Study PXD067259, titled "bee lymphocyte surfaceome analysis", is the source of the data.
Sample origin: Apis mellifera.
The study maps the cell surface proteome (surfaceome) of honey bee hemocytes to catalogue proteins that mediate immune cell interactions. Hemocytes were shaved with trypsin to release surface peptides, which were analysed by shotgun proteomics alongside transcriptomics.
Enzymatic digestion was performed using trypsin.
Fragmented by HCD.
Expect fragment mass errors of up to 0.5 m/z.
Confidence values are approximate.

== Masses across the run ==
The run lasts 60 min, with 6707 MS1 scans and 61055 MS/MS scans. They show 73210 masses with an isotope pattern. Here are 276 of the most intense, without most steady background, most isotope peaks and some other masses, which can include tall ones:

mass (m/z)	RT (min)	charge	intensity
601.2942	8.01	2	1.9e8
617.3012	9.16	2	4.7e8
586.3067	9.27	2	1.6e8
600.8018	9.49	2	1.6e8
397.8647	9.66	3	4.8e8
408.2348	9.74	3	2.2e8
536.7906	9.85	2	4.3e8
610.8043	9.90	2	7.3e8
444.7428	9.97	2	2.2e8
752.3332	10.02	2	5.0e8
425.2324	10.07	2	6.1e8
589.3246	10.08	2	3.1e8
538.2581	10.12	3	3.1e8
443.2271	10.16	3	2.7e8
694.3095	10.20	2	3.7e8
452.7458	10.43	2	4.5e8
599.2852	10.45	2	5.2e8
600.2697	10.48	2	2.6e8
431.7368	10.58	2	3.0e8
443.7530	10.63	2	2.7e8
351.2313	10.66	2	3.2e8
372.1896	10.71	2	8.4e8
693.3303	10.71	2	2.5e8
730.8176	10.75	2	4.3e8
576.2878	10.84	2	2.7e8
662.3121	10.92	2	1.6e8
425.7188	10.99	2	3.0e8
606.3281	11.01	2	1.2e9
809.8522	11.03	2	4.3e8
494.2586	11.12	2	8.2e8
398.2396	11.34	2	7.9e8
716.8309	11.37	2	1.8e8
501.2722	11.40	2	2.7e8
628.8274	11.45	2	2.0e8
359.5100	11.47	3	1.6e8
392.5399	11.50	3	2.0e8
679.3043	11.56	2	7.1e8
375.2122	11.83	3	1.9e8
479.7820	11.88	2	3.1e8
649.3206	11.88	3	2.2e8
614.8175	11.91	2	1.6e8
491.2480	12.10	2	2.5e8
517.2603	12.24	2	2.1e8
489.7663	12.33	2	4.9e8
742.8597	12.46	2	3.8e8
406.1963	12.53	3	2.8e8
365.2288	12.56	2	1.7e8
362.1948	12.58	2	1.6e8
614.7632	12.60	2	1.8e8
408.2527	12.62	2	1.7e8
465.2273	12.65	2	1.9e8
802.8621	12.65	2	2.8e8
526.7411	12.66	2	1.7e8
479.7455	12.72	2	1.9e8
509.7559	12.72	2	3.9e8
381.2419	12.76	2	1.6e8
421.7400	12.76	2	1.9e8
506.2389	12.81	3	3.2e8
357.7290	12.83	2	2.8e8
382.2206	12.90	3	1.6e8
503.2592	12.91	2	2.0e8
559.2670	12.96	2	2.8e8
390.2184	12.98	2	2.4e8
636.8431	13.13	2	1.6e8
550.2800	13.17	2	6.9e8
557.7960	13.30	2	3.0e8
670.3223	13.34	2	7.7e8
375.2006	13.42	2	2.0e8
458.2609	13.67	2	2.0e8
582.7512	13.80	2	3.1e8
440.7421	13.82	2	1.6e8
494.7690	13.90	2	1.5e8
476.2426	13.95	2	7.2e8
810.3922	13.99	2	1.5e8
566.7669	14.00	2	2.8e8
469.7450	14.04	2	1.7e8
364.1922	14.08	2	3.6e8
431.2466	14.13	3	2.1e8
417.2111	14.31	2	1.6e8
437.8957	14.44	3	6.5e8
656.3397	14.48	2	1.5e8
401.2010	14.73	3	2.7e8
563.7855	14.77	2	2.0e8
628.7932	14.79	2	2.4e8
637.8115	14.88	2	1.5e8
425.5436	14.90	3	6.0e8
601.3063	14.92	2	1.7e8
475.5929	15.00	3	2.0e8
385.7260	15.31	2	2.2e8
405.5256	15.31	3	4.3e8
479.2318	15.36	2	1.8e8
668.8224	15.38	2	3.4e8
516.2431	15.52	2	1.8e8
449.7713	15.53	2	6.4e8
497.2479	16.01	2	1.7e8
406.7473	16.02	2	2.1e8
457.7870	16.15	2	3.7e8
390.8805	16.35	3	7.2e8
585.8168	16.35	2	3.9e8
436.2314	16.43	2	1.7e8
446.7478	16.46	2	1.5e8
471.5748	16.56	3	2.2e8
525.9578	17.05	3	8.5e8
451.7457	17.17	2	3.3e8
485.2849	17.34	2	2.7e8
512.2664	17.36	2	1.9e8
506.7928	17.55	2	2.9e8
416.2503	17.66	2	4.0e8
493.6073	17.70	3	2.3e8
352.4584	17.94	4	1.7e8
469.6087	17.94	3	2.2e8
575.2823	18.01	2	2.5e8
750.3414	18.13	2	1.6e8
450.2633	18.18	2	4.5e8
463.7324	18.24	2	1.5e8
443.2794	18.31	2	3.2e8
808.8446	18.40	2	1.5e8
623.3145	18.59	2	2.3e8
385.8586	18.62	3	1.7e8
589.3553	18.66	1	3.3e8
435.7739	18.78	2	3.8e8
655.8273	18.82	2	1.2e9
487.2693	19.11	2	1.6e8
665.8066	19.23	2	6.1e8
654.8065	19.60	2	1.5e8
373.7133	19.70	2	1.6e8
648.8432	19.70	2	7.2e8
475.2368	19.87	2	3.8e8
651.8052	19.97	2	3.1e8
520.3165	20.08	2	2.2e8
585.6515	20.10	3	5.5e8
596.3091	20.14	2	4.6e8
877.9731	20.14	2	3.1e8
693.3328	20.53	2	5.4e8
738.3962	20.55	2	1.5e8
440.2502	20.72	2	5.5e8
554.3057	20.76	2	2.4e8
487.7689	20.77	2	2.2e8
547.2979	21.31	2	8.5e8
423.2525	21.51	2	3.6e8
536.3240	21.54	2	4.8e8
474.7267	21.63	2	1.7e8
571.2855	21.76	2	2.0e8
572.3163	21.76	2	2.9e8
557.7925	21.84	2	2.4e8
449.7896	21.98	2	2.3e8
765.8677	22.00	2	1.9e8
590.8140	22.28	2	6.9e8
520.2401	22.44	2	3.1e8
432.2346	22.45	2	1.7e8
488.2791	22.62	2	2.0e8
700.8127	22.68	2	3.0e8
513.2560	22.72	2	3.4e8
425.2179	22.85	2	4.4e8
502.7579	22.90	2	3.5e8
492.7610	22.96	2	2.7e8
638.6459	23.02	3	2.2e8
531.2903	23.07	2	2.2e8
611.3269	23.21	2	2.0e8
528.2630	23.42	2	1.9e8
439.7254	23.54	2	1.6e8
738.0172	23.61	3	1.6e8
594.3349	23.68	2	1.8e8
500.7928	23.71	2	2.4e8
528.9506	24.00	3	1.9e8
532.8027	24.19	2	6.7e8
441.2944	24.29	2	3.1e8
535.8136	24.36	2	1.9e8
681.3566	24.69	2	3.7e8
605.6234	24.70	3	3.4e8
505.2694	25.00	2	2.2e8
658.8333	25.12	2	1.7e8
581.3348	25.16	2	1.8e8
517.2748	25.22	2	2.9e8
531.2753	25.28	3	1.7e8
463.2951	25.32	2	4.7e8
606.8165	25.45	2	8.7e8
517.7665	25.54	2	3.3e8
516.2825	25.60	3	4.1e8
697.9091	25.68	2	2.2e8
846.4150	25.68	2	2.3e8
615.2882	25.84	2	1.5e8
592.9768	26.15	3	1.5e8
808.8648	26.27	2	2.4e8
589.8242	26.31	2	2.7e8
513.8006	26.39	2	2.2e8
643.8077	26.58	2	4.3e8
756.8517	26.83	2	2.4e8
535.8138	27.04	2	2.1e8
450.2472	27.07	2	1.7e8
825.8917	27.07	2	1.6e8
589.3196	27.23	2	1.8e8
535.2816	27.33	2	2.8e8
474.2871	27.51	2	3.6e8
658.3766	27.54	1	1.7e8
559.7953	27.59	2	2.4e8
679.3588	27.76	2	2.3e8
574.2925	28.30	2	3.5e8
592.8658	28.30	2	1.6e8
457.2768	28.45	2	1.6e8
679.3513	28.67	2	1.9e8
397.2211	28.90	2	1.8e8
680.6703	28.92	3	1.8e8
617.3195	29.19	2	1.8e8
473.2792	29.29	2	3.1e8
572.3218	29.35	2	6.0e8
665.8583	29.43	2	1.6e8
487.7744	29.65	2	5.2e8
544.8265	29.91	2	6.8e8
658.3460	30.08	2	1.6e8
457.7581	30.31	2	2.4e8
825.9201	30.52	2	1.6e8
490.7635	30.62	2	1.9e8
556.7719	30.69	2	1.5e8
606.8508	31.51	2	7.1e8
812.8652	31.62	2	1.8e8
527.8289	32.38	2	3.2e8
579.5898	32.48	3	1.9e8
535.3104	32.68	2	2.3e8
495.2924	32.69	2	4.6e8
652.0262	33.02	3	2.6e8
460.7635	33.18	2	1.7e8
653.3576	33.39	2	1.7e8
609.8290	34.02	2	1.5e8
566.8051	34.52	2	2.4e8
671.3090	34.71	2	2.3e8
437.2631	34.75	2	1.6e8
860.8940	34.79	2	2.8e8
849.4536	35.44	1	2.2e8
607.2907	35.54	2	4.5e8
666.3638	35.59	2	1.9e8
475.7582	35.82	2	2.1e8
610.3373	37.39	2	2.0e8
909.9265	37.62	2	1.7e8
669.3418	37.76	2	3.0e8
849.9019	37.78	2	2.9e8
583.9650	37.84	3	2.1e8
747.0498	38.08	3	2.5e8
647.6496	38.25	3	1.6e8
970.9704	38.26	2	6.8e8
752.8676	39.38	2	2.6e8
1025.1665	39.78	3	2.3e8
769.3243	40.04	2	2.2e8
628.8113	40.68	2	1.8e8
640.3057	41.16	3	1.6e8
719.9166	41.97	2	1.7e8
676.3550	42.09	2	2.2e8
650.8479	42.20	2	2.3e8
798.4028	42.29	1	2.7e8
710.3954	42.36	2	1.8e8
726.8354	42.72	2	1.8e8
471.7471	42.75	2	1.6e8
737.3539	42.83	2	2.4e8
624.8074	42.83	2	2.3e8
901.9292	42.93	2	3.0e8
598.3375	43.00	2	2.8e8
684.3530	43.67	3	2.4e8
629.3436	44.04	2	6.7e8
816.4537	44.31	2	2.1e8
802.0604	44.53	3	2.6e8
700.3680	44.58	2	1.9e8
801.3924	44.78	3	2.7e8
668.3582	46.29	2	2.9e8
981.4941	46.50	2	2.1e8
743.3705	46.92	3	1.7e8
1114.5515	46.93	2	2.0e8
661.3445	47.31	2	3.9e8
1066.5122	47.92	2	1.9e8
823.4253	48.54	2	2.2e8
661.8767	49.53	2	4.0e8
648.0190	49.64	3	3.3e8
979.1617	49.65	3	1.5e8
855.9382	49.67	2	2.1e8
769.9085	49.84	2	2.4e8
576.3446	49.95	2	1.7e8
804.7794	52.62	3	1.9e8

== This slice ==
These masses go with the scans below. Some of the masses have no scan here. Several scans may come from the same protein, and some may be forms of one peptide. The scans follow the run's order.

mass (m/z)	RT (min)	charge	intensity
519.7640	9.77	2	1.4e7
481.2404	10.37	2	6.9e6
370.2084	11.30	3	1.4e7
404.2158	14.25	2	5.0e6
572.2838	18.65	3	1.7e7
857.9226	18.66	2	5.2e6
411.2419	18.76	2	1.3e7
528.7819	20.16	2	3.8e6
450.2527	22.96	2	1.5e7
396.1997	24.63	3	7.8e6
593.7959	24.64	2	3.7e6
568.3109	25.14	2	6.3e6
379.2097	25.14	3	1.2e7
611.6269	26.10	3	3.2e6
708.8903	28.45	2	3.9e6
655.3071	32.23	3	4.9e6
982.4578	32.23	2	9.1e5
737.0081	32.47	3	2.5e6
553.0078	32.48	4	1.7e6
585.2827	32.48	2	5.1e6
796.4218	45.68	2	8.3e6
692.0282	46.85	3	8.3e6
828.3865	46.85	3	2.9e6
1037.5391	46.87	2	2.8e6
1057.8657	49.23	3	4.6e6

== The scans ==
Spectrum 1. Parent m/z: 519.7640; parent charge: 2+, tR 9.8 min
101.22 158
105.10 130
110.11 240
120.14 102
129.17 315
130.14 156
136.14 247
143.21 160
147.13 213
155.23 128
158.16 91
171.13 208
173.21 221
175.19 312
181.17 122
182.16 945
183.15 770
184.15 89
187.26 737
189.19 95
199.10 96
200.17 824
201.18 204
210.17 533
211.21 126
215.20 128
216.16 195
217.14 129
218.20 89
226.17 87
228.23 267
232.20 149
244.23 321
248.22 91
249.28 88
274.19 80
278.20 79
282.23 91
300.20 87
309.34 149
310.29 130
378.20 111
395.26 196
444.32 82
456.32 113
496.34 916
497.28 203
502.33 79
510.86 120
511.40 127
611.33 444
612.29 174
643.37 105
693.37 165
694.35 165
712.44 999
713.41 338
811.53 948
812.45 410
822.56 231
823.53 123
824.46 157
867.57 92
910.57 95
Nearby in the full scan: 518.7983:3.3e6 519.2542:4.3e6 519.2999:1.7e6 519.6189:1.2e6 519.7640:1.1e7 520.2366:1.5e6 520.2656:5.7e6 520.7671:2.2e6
Peaks accounted for:
175.19	y1
232.20	y2
395.26	y3
496.34	y4
611.33	y5
712.44	y6
811.53	y7
910.57	y8
228.23	b2
158.16	y1-NH3
215.20	y2-NH3
210.17	b2-H2O
309.34	b3-H2O
101.22	a1
200.17	a2
510.86	prec-H2O++
136.14	imm(Y)
497.28	y4 13C
612.29	y5 13C
713.41	y6 13C
812.45	y7 13C
Hits: {"QVVTDTYGR": "99%"}

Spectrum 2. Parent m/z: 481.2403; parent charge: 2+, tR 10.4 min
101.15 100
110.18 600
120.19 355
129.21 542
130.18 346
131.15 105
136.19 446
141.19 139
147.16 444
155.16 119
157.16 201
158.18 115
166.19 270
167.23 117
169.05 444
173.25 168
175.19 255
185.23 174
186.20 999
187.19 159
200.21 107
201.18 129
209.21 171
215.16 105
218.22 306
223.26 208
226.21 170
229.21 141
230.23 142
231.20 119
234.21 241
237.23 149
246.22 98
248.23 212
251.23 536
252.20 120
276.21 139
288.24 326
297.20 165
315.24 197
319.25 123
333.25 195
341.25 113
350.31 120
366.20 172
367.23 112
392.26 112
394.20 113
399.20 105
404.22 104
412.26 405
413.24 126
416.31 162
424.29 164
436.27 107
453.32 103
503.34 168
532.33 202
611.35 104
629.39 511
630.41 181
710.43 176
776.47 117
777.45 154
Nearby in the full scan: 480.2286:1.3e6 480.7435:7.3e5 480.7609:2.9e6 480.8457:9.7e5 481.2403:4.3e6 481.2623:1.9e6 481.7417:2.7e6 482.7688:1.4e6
Peaks accounted for:
147.16	y1
218.22	y2
404.22	y4
532.33	y6
629.39	y7
776.47	y8
186.20	b2
129.21	y1-H2O
200.21	y2-H2O
201.18	y2-NH3
169.05	b2-NH3
412.26	b4-H2O
333.25	y3 or b3
611.35	b7-H2O or y7-H2O
120.19	imm(F)
630.41	y7 13C
Hits: {"GQFPGAADAK": "99%"}

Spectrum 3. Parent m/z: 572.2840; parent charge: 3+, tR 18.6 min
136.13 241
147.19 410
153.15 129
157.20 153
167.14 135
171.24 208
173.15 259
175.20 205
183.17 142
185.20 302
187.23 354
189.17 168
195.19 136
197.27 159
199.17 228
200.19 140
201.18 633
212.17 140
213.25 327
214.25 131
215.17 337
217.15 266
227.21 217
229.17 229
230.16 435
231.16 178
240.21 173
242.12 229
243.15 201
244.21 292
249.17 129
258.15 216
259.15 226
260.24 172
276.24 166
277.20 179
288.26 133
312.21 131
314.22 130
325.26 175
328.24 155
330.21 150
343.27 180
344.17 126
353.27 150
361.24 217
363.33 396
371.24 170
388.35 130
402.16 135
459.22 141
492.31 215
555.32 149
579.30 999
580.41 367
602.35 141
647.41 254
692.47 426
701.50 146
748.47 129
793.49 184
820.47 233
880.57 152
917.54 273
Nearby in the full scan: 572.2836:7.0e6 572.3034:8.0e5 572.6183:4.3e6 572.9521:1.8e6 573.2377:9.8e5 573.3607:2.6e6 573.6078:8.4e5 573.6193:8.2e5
Peaks accounted for:
147.19	y1
276.24	y2
363.33	y3
492.31	y4
579.30	y5
692.47	y6
793.49	y7
880.57	y8
371.24	b3
647.41	b5
748.47	b6
259.15	y2-NH3
353.27	b3-H2O
343.27	a3
580.41	y5 13C
Hits: {"KIEFETSSTISESEK": "99%"}

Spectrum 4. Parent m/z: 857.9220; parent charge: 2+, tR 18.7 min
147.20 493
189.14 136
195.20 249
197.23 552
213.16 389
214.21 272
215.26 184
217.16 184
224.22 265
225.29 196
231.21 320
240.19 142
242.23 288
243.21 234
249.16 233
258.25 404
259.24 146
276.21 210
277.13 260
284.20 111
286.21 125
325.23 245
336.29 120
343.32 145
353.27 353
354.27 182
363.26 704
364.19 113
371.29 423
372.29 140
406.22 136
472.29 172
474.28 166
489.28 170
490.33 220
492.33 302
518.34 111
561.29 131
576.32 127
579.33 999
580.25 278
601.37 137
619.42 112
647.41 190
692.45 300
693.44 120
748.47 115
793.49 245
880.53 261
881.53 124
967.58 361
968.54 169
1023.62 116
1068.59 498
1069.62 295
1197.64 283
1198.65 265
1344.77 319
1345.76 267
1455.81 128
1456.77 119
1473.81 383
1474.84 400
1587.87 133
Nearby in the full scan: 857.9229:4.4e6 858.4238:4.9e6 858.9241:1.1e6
The same neutral mass as scan 3, at another charge and at about the same time. The peaks in common include scan 3's y1, y2, y3, y4, y5, y6, y7 and y8.
Peaks accounted for:
147.20	y1
276.21	y2
363.26	y3
492.33	y4
579.33	y5
692.45	y6
793.49	y7
880.53	y8
967.58	y9
1068.59	y10
1197.64	y11
1344.77	y12
1473.81	y13
242.23	b2
371.29	b3
518.34	b4
647.41	b5
748.47	b6
1023.62	b9
258.25	y2-H2O
474.28	y4-H2O
561.29	y5-H2O
1455.81	y13-H2O
224.22	b2-H2O
353.27	b3-H2O
343.32	a3
490.33	a4
619.42	a5
364.19	y3 13C
372.29	b3 13C
580.25	y5 13C
693.44	y6 13C
881.53	y8 13C
968.54	y9 13C
1069.62	y10 13C
1198.65	y11 13C
1345.76	y12 13C
1456.77	y13-H2O 13C
1474.84	y13 13C
Hits: {"KIEFETSSTISESEK": "99%"}

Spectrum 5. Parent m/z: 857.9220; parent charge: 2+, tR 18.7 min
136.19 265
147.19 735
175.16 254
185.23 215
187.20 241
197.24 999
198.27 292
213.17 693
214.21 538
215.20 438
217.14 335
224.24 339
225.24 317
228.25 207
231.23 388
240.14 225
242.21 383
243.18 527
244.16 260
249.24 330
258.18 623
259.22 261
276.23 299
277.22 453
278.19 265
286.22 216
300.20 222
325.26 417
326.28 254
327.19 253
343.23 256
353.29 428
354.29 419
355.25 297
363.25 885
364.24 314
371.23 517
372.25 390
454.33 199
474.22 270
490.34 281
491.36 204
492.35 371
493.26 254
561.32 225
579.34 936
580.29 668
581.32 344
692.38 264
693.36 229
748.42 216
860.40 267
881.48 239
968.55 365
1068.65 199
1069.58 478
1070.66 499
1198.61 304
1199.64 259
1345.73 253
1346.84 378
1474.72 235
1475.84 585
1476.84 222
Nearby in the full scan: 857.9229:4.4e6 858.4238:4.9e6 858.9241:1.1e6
Same precursor as scan 4 and at about the same time. Recurring here: that scan's b6, y1, y2, y3, y4, y5, y6 and y10.
Peaks accounted for:
147.19	y1
276.23	y2
363.25	y3
492.35	y4
579.34	y5
692.38	y6
1068.65	y10
242.21	b2
371.23	b3
748.42	b6
474.22	y4-H2O
561.32	y5-H2O
224.24	b2-H2O
353.29	b3-H2O
343.23	a3
490.34	a4
364.24	y3 13C
Hits: {"KIEFETSSTISESEK": "99%"}

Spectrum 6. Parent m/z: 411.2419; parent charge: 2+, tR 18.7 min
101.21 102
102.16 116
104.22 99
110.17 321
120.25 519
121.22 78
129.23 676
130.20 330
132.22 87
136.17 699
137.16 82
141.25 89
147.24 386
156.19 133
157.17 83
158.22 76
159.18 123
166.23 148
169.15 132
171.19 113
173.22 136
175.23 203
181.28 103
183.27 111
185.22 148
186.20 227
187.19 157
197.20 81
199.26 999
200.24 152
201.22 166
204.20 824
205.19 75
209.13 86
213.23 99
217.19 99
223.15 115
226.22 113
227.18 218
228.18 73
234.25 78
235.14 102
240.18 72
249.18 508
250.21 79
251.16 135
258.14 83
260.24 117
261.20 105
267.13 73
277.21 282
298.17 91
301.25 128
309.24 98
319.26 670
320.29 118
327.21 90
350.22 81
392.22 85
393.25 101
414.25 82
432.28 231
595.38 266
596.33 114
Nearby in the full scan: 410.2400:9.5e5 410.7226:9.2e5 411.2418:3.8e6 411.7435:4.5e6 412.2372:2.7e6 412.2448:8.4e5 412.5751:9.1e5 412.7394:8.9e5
Peaks accounted for:
147.24	y1
204.20	y2
319.26	y3
432.28	y4
595.38	y5
227.18	b2
129.23	y1-H2O
186.20	y2-H2O
301.25	y3-H2O
414.25	y4-H2O
209.13	b2-H2O
199.26	a2
136.17	imm(Y)
596.33	y5 13C
Hits: {"LIYLDGK": "99%"}

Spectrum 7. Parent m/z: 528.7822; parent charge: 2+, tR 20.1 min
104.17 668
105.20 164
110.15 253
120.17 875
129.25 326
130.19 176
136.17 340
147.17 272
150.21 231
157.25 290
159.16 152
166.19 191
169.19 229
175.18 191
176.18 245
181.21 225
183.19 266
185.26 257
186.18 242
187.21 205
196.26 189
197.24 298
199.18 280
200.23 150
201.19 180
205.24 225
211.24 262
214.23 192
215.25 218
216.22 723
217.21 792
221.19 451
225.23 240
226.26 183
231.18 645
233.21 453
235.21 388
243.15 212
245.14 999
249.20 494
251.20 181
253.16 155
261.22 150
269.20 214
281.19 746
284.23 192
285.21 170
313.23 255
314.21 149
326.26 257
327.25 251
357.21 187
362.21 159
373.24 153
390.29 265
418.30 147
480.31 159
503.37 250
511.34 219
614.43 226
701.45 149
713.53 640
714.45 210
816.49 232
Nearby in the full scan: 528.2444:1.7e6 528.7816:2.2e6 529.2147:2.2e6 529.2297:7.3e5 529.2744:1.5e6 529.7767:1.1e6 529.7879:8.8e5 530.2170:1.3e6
Peaks accounted for:
147.17	y1
390.29	y3
503.37	y4
713.53	y6
245.14	b2
129.25	y1-H2O
373.24	y3-NH3
326.26	b3-H2O
217.21	a2
714.45	y6 13C
Hits: {"DEVPLINEK": "80%"}

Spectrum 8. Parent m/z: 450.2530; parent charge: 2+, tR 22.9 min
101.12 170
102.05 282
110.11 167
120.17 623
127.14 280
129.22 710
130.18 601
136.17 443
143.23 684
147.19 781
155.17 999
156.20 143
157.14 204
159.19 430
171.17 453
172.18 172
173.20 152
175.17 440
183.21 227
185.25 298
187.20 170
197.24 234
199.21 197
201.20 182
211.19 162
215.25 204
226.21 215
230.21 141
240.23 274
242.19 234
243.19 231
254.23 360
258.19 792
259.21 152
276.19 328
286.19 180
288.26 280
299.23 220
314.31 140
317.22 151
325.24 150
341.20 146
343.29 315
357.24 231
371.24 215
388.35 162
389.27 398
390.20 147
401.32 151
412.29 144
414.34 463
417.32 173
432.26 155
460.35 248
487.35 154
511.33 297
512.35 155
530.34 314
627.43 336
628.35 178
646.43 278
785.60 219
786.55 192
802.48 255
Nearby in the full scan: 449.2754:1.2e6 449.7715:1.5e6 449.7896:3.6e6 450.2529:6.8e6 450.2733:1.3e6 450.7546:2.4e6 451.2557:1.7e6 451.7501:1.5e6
Peaks accounted for:
147.19	y1
276.19	y2
389.27	y3
460.35	y4
646.43	y5
802.48	y7
155.17	b2
254.23	b3
511.33	b5
129.22	y1-H2O
127.14	a2
226.21	a3
159.19	imm(W)
390.20	y3 13C
Hits: {"PGVWALEK": "99%"}

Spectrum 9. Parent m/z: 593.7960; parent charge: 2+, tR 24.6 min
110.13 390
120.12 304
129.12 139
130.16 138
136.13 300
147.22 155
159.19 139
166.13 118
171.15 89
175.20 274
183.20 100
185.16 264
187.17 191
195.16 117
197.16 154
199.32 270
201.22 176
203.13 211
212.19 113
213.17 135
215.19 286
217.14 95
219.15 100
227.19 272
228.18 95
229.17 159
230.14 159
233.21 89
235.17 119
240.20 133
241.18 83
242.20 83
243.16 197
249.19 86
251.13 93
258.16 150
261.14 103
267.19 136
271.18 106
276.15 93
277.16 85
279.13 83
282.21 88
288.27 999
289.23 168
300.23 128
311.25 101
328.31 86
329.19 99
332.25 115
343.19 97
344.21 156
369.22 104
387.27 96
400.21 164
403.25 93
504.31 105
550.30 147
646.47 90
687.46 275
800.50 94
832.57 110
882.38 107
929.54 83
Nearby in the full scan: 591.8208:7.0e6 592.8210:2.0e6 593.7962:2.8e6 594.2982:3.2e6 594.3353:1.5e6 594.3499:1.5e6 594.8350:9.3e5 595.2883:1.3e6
Peaks accounted for:
175.20	y1
288.27	y2
403.25	y3
550.30	y4
687.46	y5
344.21	y5++
800.50	y6
929.54	y7
258.16	b2
387.27	b3
271.18	y2-NH3
240.20	b2-H2O
369.22	b3-H2O
882.38	b7-NH3
230.14	a2
110.13	imm(H)
120.12	imm(F)
Hits: {"QEEIHFDLR": "99%"}

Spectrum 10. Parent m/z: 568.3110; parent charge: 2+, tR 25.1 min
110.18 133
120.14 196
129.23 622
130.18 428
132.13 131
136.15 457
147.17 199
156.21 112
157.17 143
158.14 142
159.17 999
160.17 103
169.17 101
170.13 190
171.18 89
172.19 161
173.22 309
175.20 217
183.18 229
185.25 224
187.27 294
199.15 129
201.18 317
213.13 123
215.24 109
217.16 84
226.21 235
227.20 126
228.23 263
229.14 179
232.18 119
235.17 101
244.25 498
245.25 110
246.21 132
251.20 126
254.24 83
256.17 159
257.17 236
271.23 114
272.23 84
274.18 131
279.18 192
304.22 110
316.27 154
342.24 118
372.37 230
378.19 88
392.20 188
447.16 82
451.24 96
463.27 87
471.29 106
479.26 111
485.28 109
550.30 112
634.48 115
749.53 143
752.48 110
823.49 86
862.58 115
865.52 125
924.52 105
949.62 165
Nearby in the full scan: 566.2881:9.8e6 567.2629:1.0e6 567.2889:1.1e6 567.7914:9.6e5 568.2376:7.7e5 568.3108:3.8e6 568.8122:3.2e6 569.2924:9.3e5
Peaks accounted for:
147.17	y1
244.25	y2
372.37	y3
471.29	y4
634.48	y5
749.53	y6
862.58	y7
949.62	y8
274.18	b2
129.23	y1-H2O
226.21	y2-H2O
256.17	b2-H2O
246.21	a2
136.15	imm(Y)
Hits: {"WSLDYVKPK": "99%"}

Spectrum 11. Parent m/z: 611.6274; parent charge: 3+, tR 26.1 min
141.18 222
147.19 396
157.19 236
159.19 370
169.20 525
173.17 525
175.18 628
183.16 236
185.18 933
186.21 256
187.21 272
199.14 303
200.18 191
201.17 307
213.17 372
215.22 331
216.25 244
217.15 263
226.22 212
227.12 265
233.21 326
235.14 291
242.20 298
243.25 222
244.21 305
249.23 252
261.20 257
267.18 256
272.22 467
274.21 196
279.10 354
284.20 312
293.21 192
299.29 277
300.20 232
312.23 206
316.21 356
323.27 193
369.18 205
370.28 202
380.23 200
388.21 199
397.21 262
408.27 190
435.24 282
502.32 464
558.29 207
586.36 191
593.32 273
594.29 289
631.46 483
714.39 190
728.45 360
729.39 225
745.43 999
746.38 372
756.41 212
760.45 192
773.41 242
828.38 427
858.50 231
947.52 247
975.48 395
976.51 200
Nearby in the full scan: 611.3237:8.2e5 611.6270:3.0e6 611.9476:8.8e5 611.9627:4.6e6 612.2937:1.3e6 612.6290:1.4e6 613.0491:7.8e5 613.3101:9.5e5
Peaks accounted for:
175.18	y1
274.21	y2
388.21	y3
502.32	y4
631.46	y5
316.21	y5++
745.43	y6
858.50	y7
586.36	b5
714.39	b7
828.38	b9
975.48	b10
157.19	y1-H2O
235.14	a2
558.29	a5
746.38	y6 13C
976.51	b10 13C
Hits: {"FDSVHGAGGFLNENNVR": "98%"}

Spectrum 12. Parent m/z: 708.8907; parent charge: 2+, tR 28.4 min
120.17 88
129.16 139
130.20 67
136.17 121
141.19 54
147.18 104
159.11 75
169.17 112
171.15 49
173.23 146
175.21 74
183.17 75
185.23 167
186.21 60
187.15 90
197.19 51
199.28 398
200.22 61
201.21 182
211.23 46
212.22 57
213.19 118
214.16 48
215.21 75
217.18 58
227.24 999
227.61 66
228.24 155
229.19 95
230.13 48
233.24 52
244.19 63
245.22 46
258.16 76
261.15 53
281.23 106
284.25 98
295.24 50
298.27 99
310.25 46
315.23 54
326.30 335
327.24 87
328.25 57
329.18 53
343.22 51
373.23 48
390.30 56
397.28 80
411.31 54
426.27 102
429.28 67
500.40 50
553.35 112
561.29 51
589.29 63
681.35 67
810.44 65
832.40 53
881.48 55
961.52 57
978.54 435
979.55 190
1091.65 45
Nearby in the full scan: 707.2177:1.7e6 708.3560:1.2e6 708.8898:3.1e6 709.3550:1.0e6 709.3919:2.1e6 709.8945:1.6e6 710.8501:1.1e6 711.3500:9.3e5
Peaks accounted for:
147.18	y1
390.30	y3
553.35	y4
681.35	y5
810.44	y6
881.48	y7
978.54	y8
1091.65	y9
227.24	b2
326.30	b3
129.16	y1-H2O
258.16	y2-H2O
373.23	y3-NH3
961.52	y8-NH3
199.28	a2
298.27	a3
411.31	a4
136.17	imm(Y)
979.55	y8 13C
Hits: {"ILVIPAEQYNEK": "99%"}

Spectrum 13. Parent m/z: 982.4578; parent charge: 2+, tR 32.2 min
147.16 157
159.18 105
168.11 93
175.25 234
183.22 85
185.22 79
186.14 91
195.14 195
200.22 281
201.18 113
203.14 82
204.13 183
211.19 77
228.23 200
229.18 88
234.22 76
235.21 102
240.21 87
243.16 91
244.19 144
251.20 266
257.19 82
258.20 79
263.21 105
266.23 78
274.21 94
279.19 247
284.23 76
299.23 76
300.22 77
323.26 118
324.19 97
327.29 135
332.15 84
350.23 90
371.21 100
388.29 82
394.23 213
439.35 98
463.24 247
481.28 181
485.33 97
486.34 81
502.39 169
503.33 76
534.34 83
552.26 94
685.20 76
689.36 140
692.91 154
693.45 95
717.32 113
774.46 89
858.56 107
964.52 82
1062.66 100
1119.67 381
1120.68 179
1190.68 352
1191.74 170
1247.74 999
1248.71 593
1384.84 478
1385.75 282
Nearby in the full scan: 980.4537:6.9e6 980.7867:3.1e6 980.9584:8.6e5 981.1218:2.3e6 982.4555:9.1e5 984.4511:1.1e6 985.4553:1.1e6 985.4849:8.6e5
Relative to scan 11, the neutral mass is about 131.04 Da heavier. The peaks in common include that scan's y1, y2, y3, y4 and y7. Moved by the same mass: scan 11's b5 to 717.32 (b6 here).
Peaks accounted for:
175.25	y1
274.21	y2
388.29	y3
502.39	y4
858.56	y7
1062.66	y9
1119.67	y10
1190.68	y11
1247.74	y12
1384.84	y13
692.91	y13++
279.19	b2
394.23	b3
481.28	b4
717.32	b6
774.46	b7
257.19	y2-NH3
371.21	y3-NH3
485.33	y4-NH3
463.24	b4-H2O
251.20	a2
552.26	a5
689.36	a6
503.33	y4 13C
1120.68	y10 13C
1191.74	y11 13C
1248.71	y12 13C
1385.75	y13 13C
Hits: {"MFDSVHGAGGFLNENNVR": "99%"}

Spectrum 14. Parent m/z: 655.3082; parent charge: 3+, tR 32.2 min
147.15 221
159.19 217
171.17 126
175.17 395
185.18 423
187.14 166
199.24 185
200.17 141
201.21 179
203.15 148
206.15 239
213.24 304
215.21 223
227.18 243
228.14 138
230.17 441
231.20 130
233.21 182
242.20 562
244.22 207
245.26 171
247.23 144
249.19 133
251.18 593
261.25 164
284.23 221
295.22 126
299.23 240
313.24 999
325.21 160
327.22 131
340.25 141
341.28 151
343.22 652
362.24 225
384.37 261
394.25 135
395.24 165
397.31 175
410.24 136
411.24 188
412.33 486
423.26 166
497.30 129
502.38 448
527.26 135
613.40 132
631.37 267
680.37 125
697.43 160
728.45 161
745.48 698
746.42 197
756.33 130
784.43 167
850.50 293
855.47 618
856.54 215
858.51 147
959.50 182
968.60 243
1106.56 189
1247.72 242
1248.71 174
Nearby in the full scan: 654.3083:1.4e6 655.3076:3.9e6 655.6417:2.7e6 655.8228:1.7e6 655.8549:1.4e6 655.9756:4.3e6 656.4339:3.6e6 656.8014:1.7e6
The same neutral mass as scan 13, in a different charge state and at about the same time. Shared peaks include that scan's b3, y1, y4, y7 and y12.
Peaks accounted for:
175.17	y1
502.38	y4
631.37	y5
745.48	y6
858.51	y7
1247.72	y12
394.25	b3
423.26	b8++
959.50	b10
1106.56	b11
613.40	y5-H2O
728.45	y6-NH3
261.25	b2-H2O
756.33	b7-H2O
251.18	a2
1248.71	y12 13C
Hits: {"MFDSVHGAGGFLNENNVR": "99%"}

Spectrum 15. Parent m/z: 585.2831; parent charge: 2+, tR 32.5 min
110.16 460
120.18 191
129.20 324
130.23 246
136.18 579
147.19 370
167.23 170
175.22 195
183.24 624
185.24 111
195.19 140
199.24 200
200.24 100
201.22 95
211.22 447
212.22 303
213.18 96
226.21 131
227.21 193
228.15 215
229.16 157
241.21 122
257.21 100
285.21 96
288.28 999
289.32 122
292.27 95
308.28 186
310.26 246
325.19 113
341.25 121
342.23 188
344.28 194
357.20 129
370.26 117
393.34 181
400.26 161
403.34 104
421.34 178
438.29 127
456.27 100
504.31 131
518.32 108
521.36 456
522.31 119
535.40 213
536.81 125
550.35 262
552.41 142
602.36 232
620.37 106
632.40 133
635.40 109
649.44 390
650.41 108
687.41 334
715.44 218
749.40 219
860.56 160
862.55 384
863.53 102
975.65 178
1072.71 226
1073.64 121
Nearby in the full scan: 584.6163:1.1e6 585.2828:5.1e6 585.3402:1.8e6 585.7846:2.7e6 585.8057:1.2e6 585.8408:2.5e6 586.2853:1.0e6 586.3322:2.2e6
Compared with scan 9, this peptide measures about 17.03 Da lighter. Recurring here: scan 9's y1, y2, y3, y4, y5 and y5++. Moved by the same mass: that scan's b2 to 241.21, b3 to 370.26.
Peaks accounted for:
175.22	y1
288.28	y2
403.34	y3
550.35	y4
687.41	y5
344.28	y5++
241.21	b2
370.26	b3
620.37	b5
602.36	b5-H2O
749.40	b6-H2O
342.23	a3
110.16	imm(H)
120.18	imm(F)
Hits: {"(-17.03)-QEEIHFDLR": "99%"}

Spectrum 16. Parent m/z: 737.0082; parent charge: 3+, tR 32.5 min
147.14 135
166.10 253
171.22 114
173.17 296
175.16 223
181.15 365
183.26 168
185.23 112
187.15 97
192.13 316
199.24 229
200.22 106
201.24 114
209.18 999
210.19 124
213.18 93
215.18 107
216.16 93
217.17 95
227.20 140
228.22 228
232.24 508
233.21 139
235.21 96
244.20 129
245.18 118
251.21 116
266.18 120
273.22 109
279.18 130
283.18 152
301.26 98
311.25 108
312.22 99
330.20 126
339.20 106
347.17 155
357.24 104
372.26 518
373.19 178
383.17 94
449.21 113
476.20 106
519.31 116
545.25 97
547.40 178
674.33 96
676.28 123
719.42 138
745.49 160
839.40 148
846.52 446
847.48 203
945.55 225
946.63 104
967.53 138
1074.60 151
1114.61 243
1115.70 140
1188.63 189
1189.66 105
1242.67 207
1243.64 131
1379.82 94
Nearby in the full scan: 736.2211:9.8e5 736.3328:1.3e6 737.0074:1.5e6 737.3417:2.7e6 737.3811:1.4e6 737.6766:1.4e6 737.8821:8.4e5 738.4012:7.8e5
Peaks accounted for:
175.16	y1
232.24	y2
347.17	y3
476.20	y4
547.40	y5
676.28	y6
839.40	y7
1114.61	y9
1379.82	y11
209.18	b2
372.26	b3
519.31	b4
215.18	y2-NH3
330.20	y3-NH3
181.15	a2
967.53	y8 or b8
1242.67	y10 or b10
373.19	b3 13C
1115.70	y9 13C
Hits: {"AHYFPTLHQFQYEAEDGR": "99%"}

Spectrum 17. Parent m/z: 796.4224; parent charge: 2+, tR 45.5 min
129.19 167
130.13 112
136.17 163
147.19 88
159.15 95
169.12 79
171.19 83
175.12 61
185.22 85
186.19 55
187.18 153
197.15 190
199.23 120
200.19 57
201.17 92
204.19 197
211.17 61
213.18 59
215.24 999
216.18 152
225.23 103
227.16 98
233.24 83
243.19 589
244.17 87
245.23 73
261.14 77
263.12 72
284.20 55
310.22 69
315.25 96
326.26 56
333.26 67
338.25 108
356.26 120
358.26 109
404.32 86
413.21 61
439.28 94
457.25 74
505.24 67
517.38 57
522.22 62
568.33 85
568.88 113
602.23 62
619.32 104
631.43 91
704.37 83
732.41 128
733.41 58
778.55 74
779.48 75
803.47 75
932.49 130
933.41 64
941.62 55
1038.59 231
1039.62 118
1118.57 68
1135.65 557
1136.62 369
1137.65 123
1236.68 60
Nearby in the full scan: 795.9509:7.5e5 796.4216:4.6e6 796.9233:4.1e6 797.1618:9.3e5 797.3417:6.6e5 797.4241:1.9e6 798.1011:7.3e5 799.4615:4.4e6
Peaks accounted for:
147.19	y1
204.19	y2
333.26	y3
404.32	y4
517.38	y5
631.43	y6
778.55	y7
941.62	y8
1038.59	y9
1135.65	y10
568.33	y10++
1236.68	y11
243.19	b2
356.26	b3
457.25	b4
129.19	y1-H2O
187.18	y2-NH3
315.25	y3-H2O
1118.57	y10-NH3
225.23	b2-H2O
338.25	b3-H2O
439.28	b4-H2O
215.24	a2
136.17	imm(Y)
1039.62	y9 13C
1136.62	y10 13C
Hits: {"EILTPPYFNLAEGK": "99%"}

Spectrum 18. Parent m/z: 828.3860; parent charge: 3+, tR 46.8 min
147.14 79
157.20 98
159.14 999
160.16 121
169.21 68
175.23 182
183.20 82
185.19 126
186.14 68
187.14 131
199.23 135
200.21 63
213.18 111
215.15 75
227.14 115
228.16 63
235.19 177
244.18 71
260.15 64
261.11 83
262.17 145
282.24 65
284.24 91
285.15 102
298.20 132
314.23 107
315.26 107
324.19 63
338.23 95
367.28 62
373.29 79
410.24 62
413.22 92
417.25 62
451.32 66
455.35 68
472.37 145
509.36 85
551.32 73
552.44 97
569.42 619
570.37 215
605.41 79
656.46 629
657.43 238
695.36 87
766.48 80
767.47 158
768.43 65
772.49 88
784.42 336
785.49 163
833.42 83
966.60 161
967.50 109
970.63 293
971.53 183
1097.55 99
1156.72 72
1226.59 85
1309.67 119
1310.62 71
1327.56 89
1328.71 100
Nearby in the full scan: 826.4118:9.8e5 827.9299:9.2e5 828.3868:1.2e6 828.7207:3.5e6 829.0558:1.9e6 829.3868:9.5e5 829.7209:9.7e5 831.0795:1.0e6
Peaks accounted for:
175.23	y1
262.17	y2
472.37	y4
569.42	y5
656.46	y6
784.42	y7
970.63	y8
1156.72	y9
235.19	b2
695.36	b6
966.60	b9
1097.55	b10
1226.59	b11
1327.56	b12
157.20	y1-H2O
244.18	y2-H2O
551.32	y5-H2O
552.44	y5-NH3
767.47	y7-NH3
314.23	b3-H2O
1309.67	b12-H2O
766.48	y7-H2O or a7
159.14	imm(W)
570.37	y5 13C
657.43	y6 13C
768.43	y7-NH3 13C
785.49	y7 13C
967.50	b9 13C
971.53	y8 13C
1310.62	b12-H2O 13C
Hits: {"HPPEYAVDGMETWWQSPPLSR": "99%"}

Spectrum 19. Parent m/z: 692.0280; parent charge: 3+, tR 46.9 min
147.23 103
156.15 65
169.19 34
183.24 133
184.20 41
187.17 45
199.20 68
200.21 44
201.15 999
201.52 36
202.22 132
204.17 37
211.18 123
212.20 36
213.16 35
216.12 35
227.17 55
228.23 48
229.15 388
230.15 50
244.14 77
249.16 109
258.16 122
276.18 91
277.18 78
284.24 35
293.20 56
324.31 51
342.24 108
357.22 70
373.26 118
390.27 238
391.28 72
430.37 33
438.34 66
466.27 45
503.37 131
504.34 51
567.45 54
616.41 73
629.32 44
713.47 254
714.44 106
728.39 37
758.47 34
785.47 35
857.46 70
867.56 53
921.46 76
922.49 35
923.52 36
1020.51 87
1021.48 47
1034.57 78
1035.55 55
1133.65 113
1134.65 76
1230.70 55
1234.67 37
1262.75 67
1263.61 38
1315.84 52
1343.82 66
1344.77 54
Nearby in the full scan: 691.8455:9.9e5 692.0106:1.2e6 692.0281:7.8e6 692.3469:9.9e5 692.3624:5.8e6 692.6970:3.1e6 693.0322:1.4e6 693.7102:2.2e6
Peaks accounted for:
147.23	y1
276.18	y2
390.27	y3
503.37	y4
713.47	y6
357.22	y6++
785.47	y13++
229.15	b2
342.24	b3
1133.65	b9
567.45	b9++
1262.75	b10
258.16	y2-H2O
373.26	y3-NH3
211.18	b2-H2O
324.31	b3-H2O
201.15	a2
391.28	y3 13C
504.34	y4 13C
714.44	y6 13C
1134.65	b9 13C
1263.61	b10 13C
Hits: {"DILYEIDRDEVPLINEK": "99%"}

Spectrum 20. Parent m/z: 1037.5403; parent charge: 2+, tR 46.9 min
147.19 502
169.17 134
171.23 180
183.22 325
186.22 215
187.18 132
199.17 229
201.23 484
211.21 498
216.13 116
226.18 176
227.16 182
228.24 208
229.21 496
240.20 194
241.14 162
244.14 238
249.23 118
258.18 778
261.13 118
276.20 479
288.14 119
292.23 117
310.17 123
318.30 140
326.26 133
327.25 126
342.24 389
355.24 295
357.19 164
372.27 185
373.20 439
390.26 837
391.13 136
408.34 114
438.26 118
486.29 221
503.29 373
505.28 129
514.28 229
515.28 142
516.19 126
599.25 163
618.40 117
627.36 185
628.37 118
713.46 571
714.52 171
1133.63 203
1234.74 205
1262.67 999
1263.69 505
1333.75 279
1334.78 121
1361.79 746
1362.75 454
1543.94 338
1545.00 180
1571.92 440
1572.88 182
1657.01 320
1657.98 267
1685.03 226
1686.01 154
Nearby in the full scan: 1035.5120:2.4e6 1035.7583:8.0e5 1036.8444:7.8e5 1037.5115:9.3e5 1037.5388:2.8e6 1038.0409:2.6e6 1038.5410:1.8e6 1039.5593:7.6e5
Same neutral mass as scan 19, at another charge and at about the same time. The peaks in common include scan 19's b3, b9, b10, y1, y2, y3, y4 and y6.
Peaks accounted for:
147.19	y1
276.20	y2
390.26	y3
503.29	y4
713.46	y6
229.21	b2
342.24	b3
505.28	b4
1133.63	b9
1262.67	b10
1361.79	b11
1571.92	b13
1685.03	b14
258.18	y2-H2O
372.27	y3-H2O
373.20	y3-NH3
486.29	y4-NH3
211.21	b2-H2O
201.23	a2
1333.75	a11
391.13	y3 13C
714.52	y6 13C
1263.69	b10 13C
1362.75	b11 13C
1572.88	b13 13C
1686.01	b14 13C
Hits: {"DILYEIDRDEVPLINEK": "99%"}

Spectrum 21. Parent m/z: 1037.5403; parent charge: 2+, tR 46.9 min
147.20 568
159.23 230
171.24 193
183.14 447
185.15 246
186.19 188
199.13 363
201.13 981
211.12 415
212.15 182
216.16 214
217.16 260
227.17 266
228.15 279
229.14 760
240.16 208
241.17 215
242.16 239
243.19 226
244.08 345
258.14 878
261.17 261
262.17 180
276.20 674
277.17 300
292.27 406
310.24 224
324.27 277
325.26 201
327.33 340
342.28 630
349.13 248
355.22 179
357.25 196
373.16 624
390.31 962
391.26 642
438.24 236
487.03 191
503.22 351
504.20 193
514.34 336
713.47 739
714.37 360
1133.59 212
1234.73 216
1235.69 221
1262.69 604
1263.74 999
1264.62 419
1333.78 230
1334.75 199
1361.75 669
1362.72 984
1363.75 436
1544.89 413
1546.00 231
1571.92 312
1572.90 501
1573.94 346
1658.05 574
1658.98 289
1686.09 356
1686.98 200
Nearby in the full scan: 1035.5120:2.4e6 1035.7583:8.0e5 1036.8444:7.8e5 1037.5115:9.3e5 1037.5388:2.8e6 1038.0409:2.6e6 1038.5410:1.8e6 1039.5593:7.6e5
Same precursor as scan 20 and at about the same time. Recurring here: scan 20's b10, b11, b13, y1, y2, y3, y4 and y6.
Peaks accounted for:
147.20	y1
276.20	y2
390.31	y3
503.22	y4
713.47	y6
229.14	b2
342.28	b3
1133.59	b9
1262.69	b10
1361.75	b11
1571.92	b13
211.12	b2-H2O
324.27	b3-H2O
201.13	a2
1333.78	a11
714.37	y6 13C
Hits: {"DILYEIDRDEVPLINEK": "99%"}

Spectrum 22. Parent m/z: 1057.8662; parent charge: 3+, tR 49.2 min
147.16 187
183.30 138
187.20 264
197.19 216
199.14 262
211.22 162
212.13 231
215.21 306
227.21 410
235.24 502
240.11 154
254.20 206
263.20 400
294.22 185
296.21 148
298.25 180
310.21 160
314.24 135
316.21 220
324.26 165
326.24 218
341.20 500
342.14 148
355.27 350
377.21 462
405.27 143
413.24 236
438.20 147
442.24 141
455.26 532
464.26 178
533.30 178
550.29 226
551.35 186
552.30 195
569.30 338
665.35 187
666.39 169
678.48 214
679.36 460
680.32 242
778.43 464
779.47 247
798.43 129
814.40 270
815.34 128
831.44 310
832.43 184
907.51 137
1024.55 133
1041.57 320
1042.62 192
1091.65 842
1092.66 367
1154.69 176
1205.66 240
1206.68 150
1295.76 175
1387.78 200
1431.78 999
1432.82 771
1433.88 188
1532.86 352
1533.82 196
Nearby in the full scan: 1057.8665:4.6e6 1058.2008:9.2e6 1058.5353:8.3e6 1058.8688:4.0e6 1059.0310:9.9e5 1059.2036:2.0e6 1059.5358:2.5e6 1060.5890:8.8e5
Peaks accounted for:
147.16	y1
294.22	y2
550.29	y4
679.36	y5
778.43	y6
907.51	y7
1091.65	y9
1205.66	y10
1431.78	y12
1532.86	y13
263.20	b2
377.21	b3
831.44	b7
1041.57	b9
1154.69	b10
405.27	y3-NH3
533.30	y4-NH3
814.40	b7-NH3
1024.55	b9-NH3
1295.76	b12-NH3
235.24	a2
680.32	y5 13C
779.47	y6 13C
815.34	b7-NH3 13C
832.43	b7 13C
1042.62	b9 13C
1092.66	y9 13C
1206.68	y10 13C
1432.82	y12 13C
1533.82	y13 13C
Hits: {"YVNPNNEPILGTITITPENPSEVEQQFK": "99%"}

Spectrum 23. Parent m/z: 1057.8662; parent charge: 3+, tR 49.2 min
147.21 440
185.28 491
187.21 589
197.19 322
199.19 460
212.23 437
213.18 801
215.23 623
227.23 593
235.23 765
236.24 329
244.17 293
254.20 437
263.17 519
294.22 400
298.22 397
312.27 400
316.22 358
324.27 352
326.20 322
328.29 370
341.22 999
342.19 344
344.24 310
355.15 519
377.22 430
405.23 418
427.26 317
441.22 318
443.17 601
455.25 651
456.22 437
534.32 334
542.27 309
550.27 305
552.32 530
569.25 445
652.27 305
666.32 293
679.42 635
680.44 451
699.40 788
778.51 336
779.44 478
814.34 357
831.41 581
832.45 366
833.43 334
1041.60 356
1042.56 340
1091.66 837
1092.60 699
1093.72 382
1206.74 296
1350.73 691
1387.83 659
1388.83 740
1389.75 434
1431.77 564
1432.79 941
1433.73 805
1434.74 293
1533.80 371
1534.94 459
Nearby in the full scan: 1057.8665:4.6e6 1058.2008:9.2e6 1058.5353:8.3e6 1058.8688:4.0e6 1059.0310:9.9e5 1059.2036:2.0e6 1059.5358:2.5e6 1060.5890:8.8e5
Same precursor as scan 22 and at about the same time. The peaks in common include scan 22's b9, y1, y2, y4, y5, y6, y9 and y12.
Peaks accounted for:
147.21	y1
294.22	y2
550.27	y4
679.42	y5
778.51	y6
1091.66	y9
1431.77	y12
263.17	b2
377.22	b3
831.41	b7
1041.60	b9
235.23	a2
832.45	b7 13C
1092.60	y9 13C
Hits: {"YVNPNNEPILGTITITPENPSEVEQQFK": "90%"}

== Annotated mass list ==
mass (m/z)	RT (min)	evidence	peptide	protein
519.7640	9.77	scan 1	QVVTDTYGR	Laminin subunit alpha (A0A7M7MR84)
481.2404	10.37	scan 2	GQFPGAADAK	Laminin subunit alpha (A0A7M7MR84)
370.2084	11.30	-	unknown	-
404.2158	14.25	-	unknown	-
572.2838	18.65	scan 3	KIEFETSSTISESEK	Laminin subunit alpha (A0A7M7MR84)
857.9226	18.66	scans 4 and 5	KIEFETSSTISESEK	Laminin subunit alpha (A0A7M7MR84)
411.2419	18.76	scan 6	LIYLDGK	Laminin subunit alpha (A0A7M7MR84)
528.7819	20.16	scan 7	DEVPLINEK (uncertain)	Laminin subunit alpha (A0A7M7MR84), if the peptide is right
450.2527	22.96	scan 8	PGVWALEK	Laminin subunit alpha (A0A7M7MR84)
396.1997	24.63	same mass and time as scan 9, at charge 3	QEEIHFDLR	Laminin subunit alpha (A0A7M7MR84)
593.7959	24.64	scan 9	QEEIHFDLR	Laminin subunit alpha (A0A7M7MR84)
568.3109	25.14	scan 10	WSLDYVKPK	Laminin subunit alpha (A0A7M7MR84)
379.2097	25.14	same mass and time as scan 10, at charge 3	WSLDYVKPK	Laminin subunit alpha (A0A7M7MR84)
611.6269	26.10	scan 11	FDSVHGAGGFLNENNVR	Laminin subunit alpha (A0A7M7MR84)
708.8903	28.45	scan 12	ILVIPAEQYNEK	Laminin subunit alpha (A0A7M7MR84)
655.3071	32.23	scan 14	MFDSVHGAGGFLNENNVR	Laminin subunit alpha (A0A7M7MR84)
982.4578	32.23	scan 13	MFDSVHGAGGFLNENNVR	Laminin subunit alpha (A0A7M7MR84)
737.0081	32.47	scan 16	AHYFPTLHQFQYEAEDGR	Laminin subunit alpha (A0A7M7MR84)
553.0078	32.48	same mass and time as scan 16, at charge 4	AHYFPTLHQFQYEAEDGR	Laminin subunit alpha (A0A7M7MR84)
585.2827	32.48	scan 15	(-17.03)-QEEIHFDLR	Laminin subunit alpha (A0A7M7MR84)
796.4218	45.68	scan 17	EILTPPYFNLAEGK	Laminin subunit alpha (A0A7M7MR84)
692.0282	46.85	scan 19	DILYEIDRDEVPLINEK	Laminin subunit alpha (A0A7M7MR84)
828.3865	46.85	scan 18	HPPEYAVDGMETWWQSPPLSR	Laminin subunit alpha (A0A7M7MR84)
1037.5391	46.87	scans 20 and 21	DILYEIDRDEVPLINEK	Laminin subunit alpha (A0A7M7MR84)
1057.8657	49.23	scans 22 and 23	YVNPNNEPILGTITITPENPSEVEQQFK	Laminin subunit alpha (A0A7M7MR84)

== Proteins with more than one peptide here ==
- Scans 1, 2, 3, 4, 5, 6, 8, 9, 10, 11, 12, 13, 14, 15, 16, 17, 18, 19, 20, 21, 22 and 23: 15 peptides of Laminin subunit alpha (LOC412663, A0A7M7MR84). These scans cover residues 21-34, 86-106, 138-145, 817-834, 886-913, 999-1016, 1027-1052, 1102-1110, 1146-1154, 1167-1191, 1203-1209 and 1302-1313 of its 3665 residues. Scan 7 may belong here too.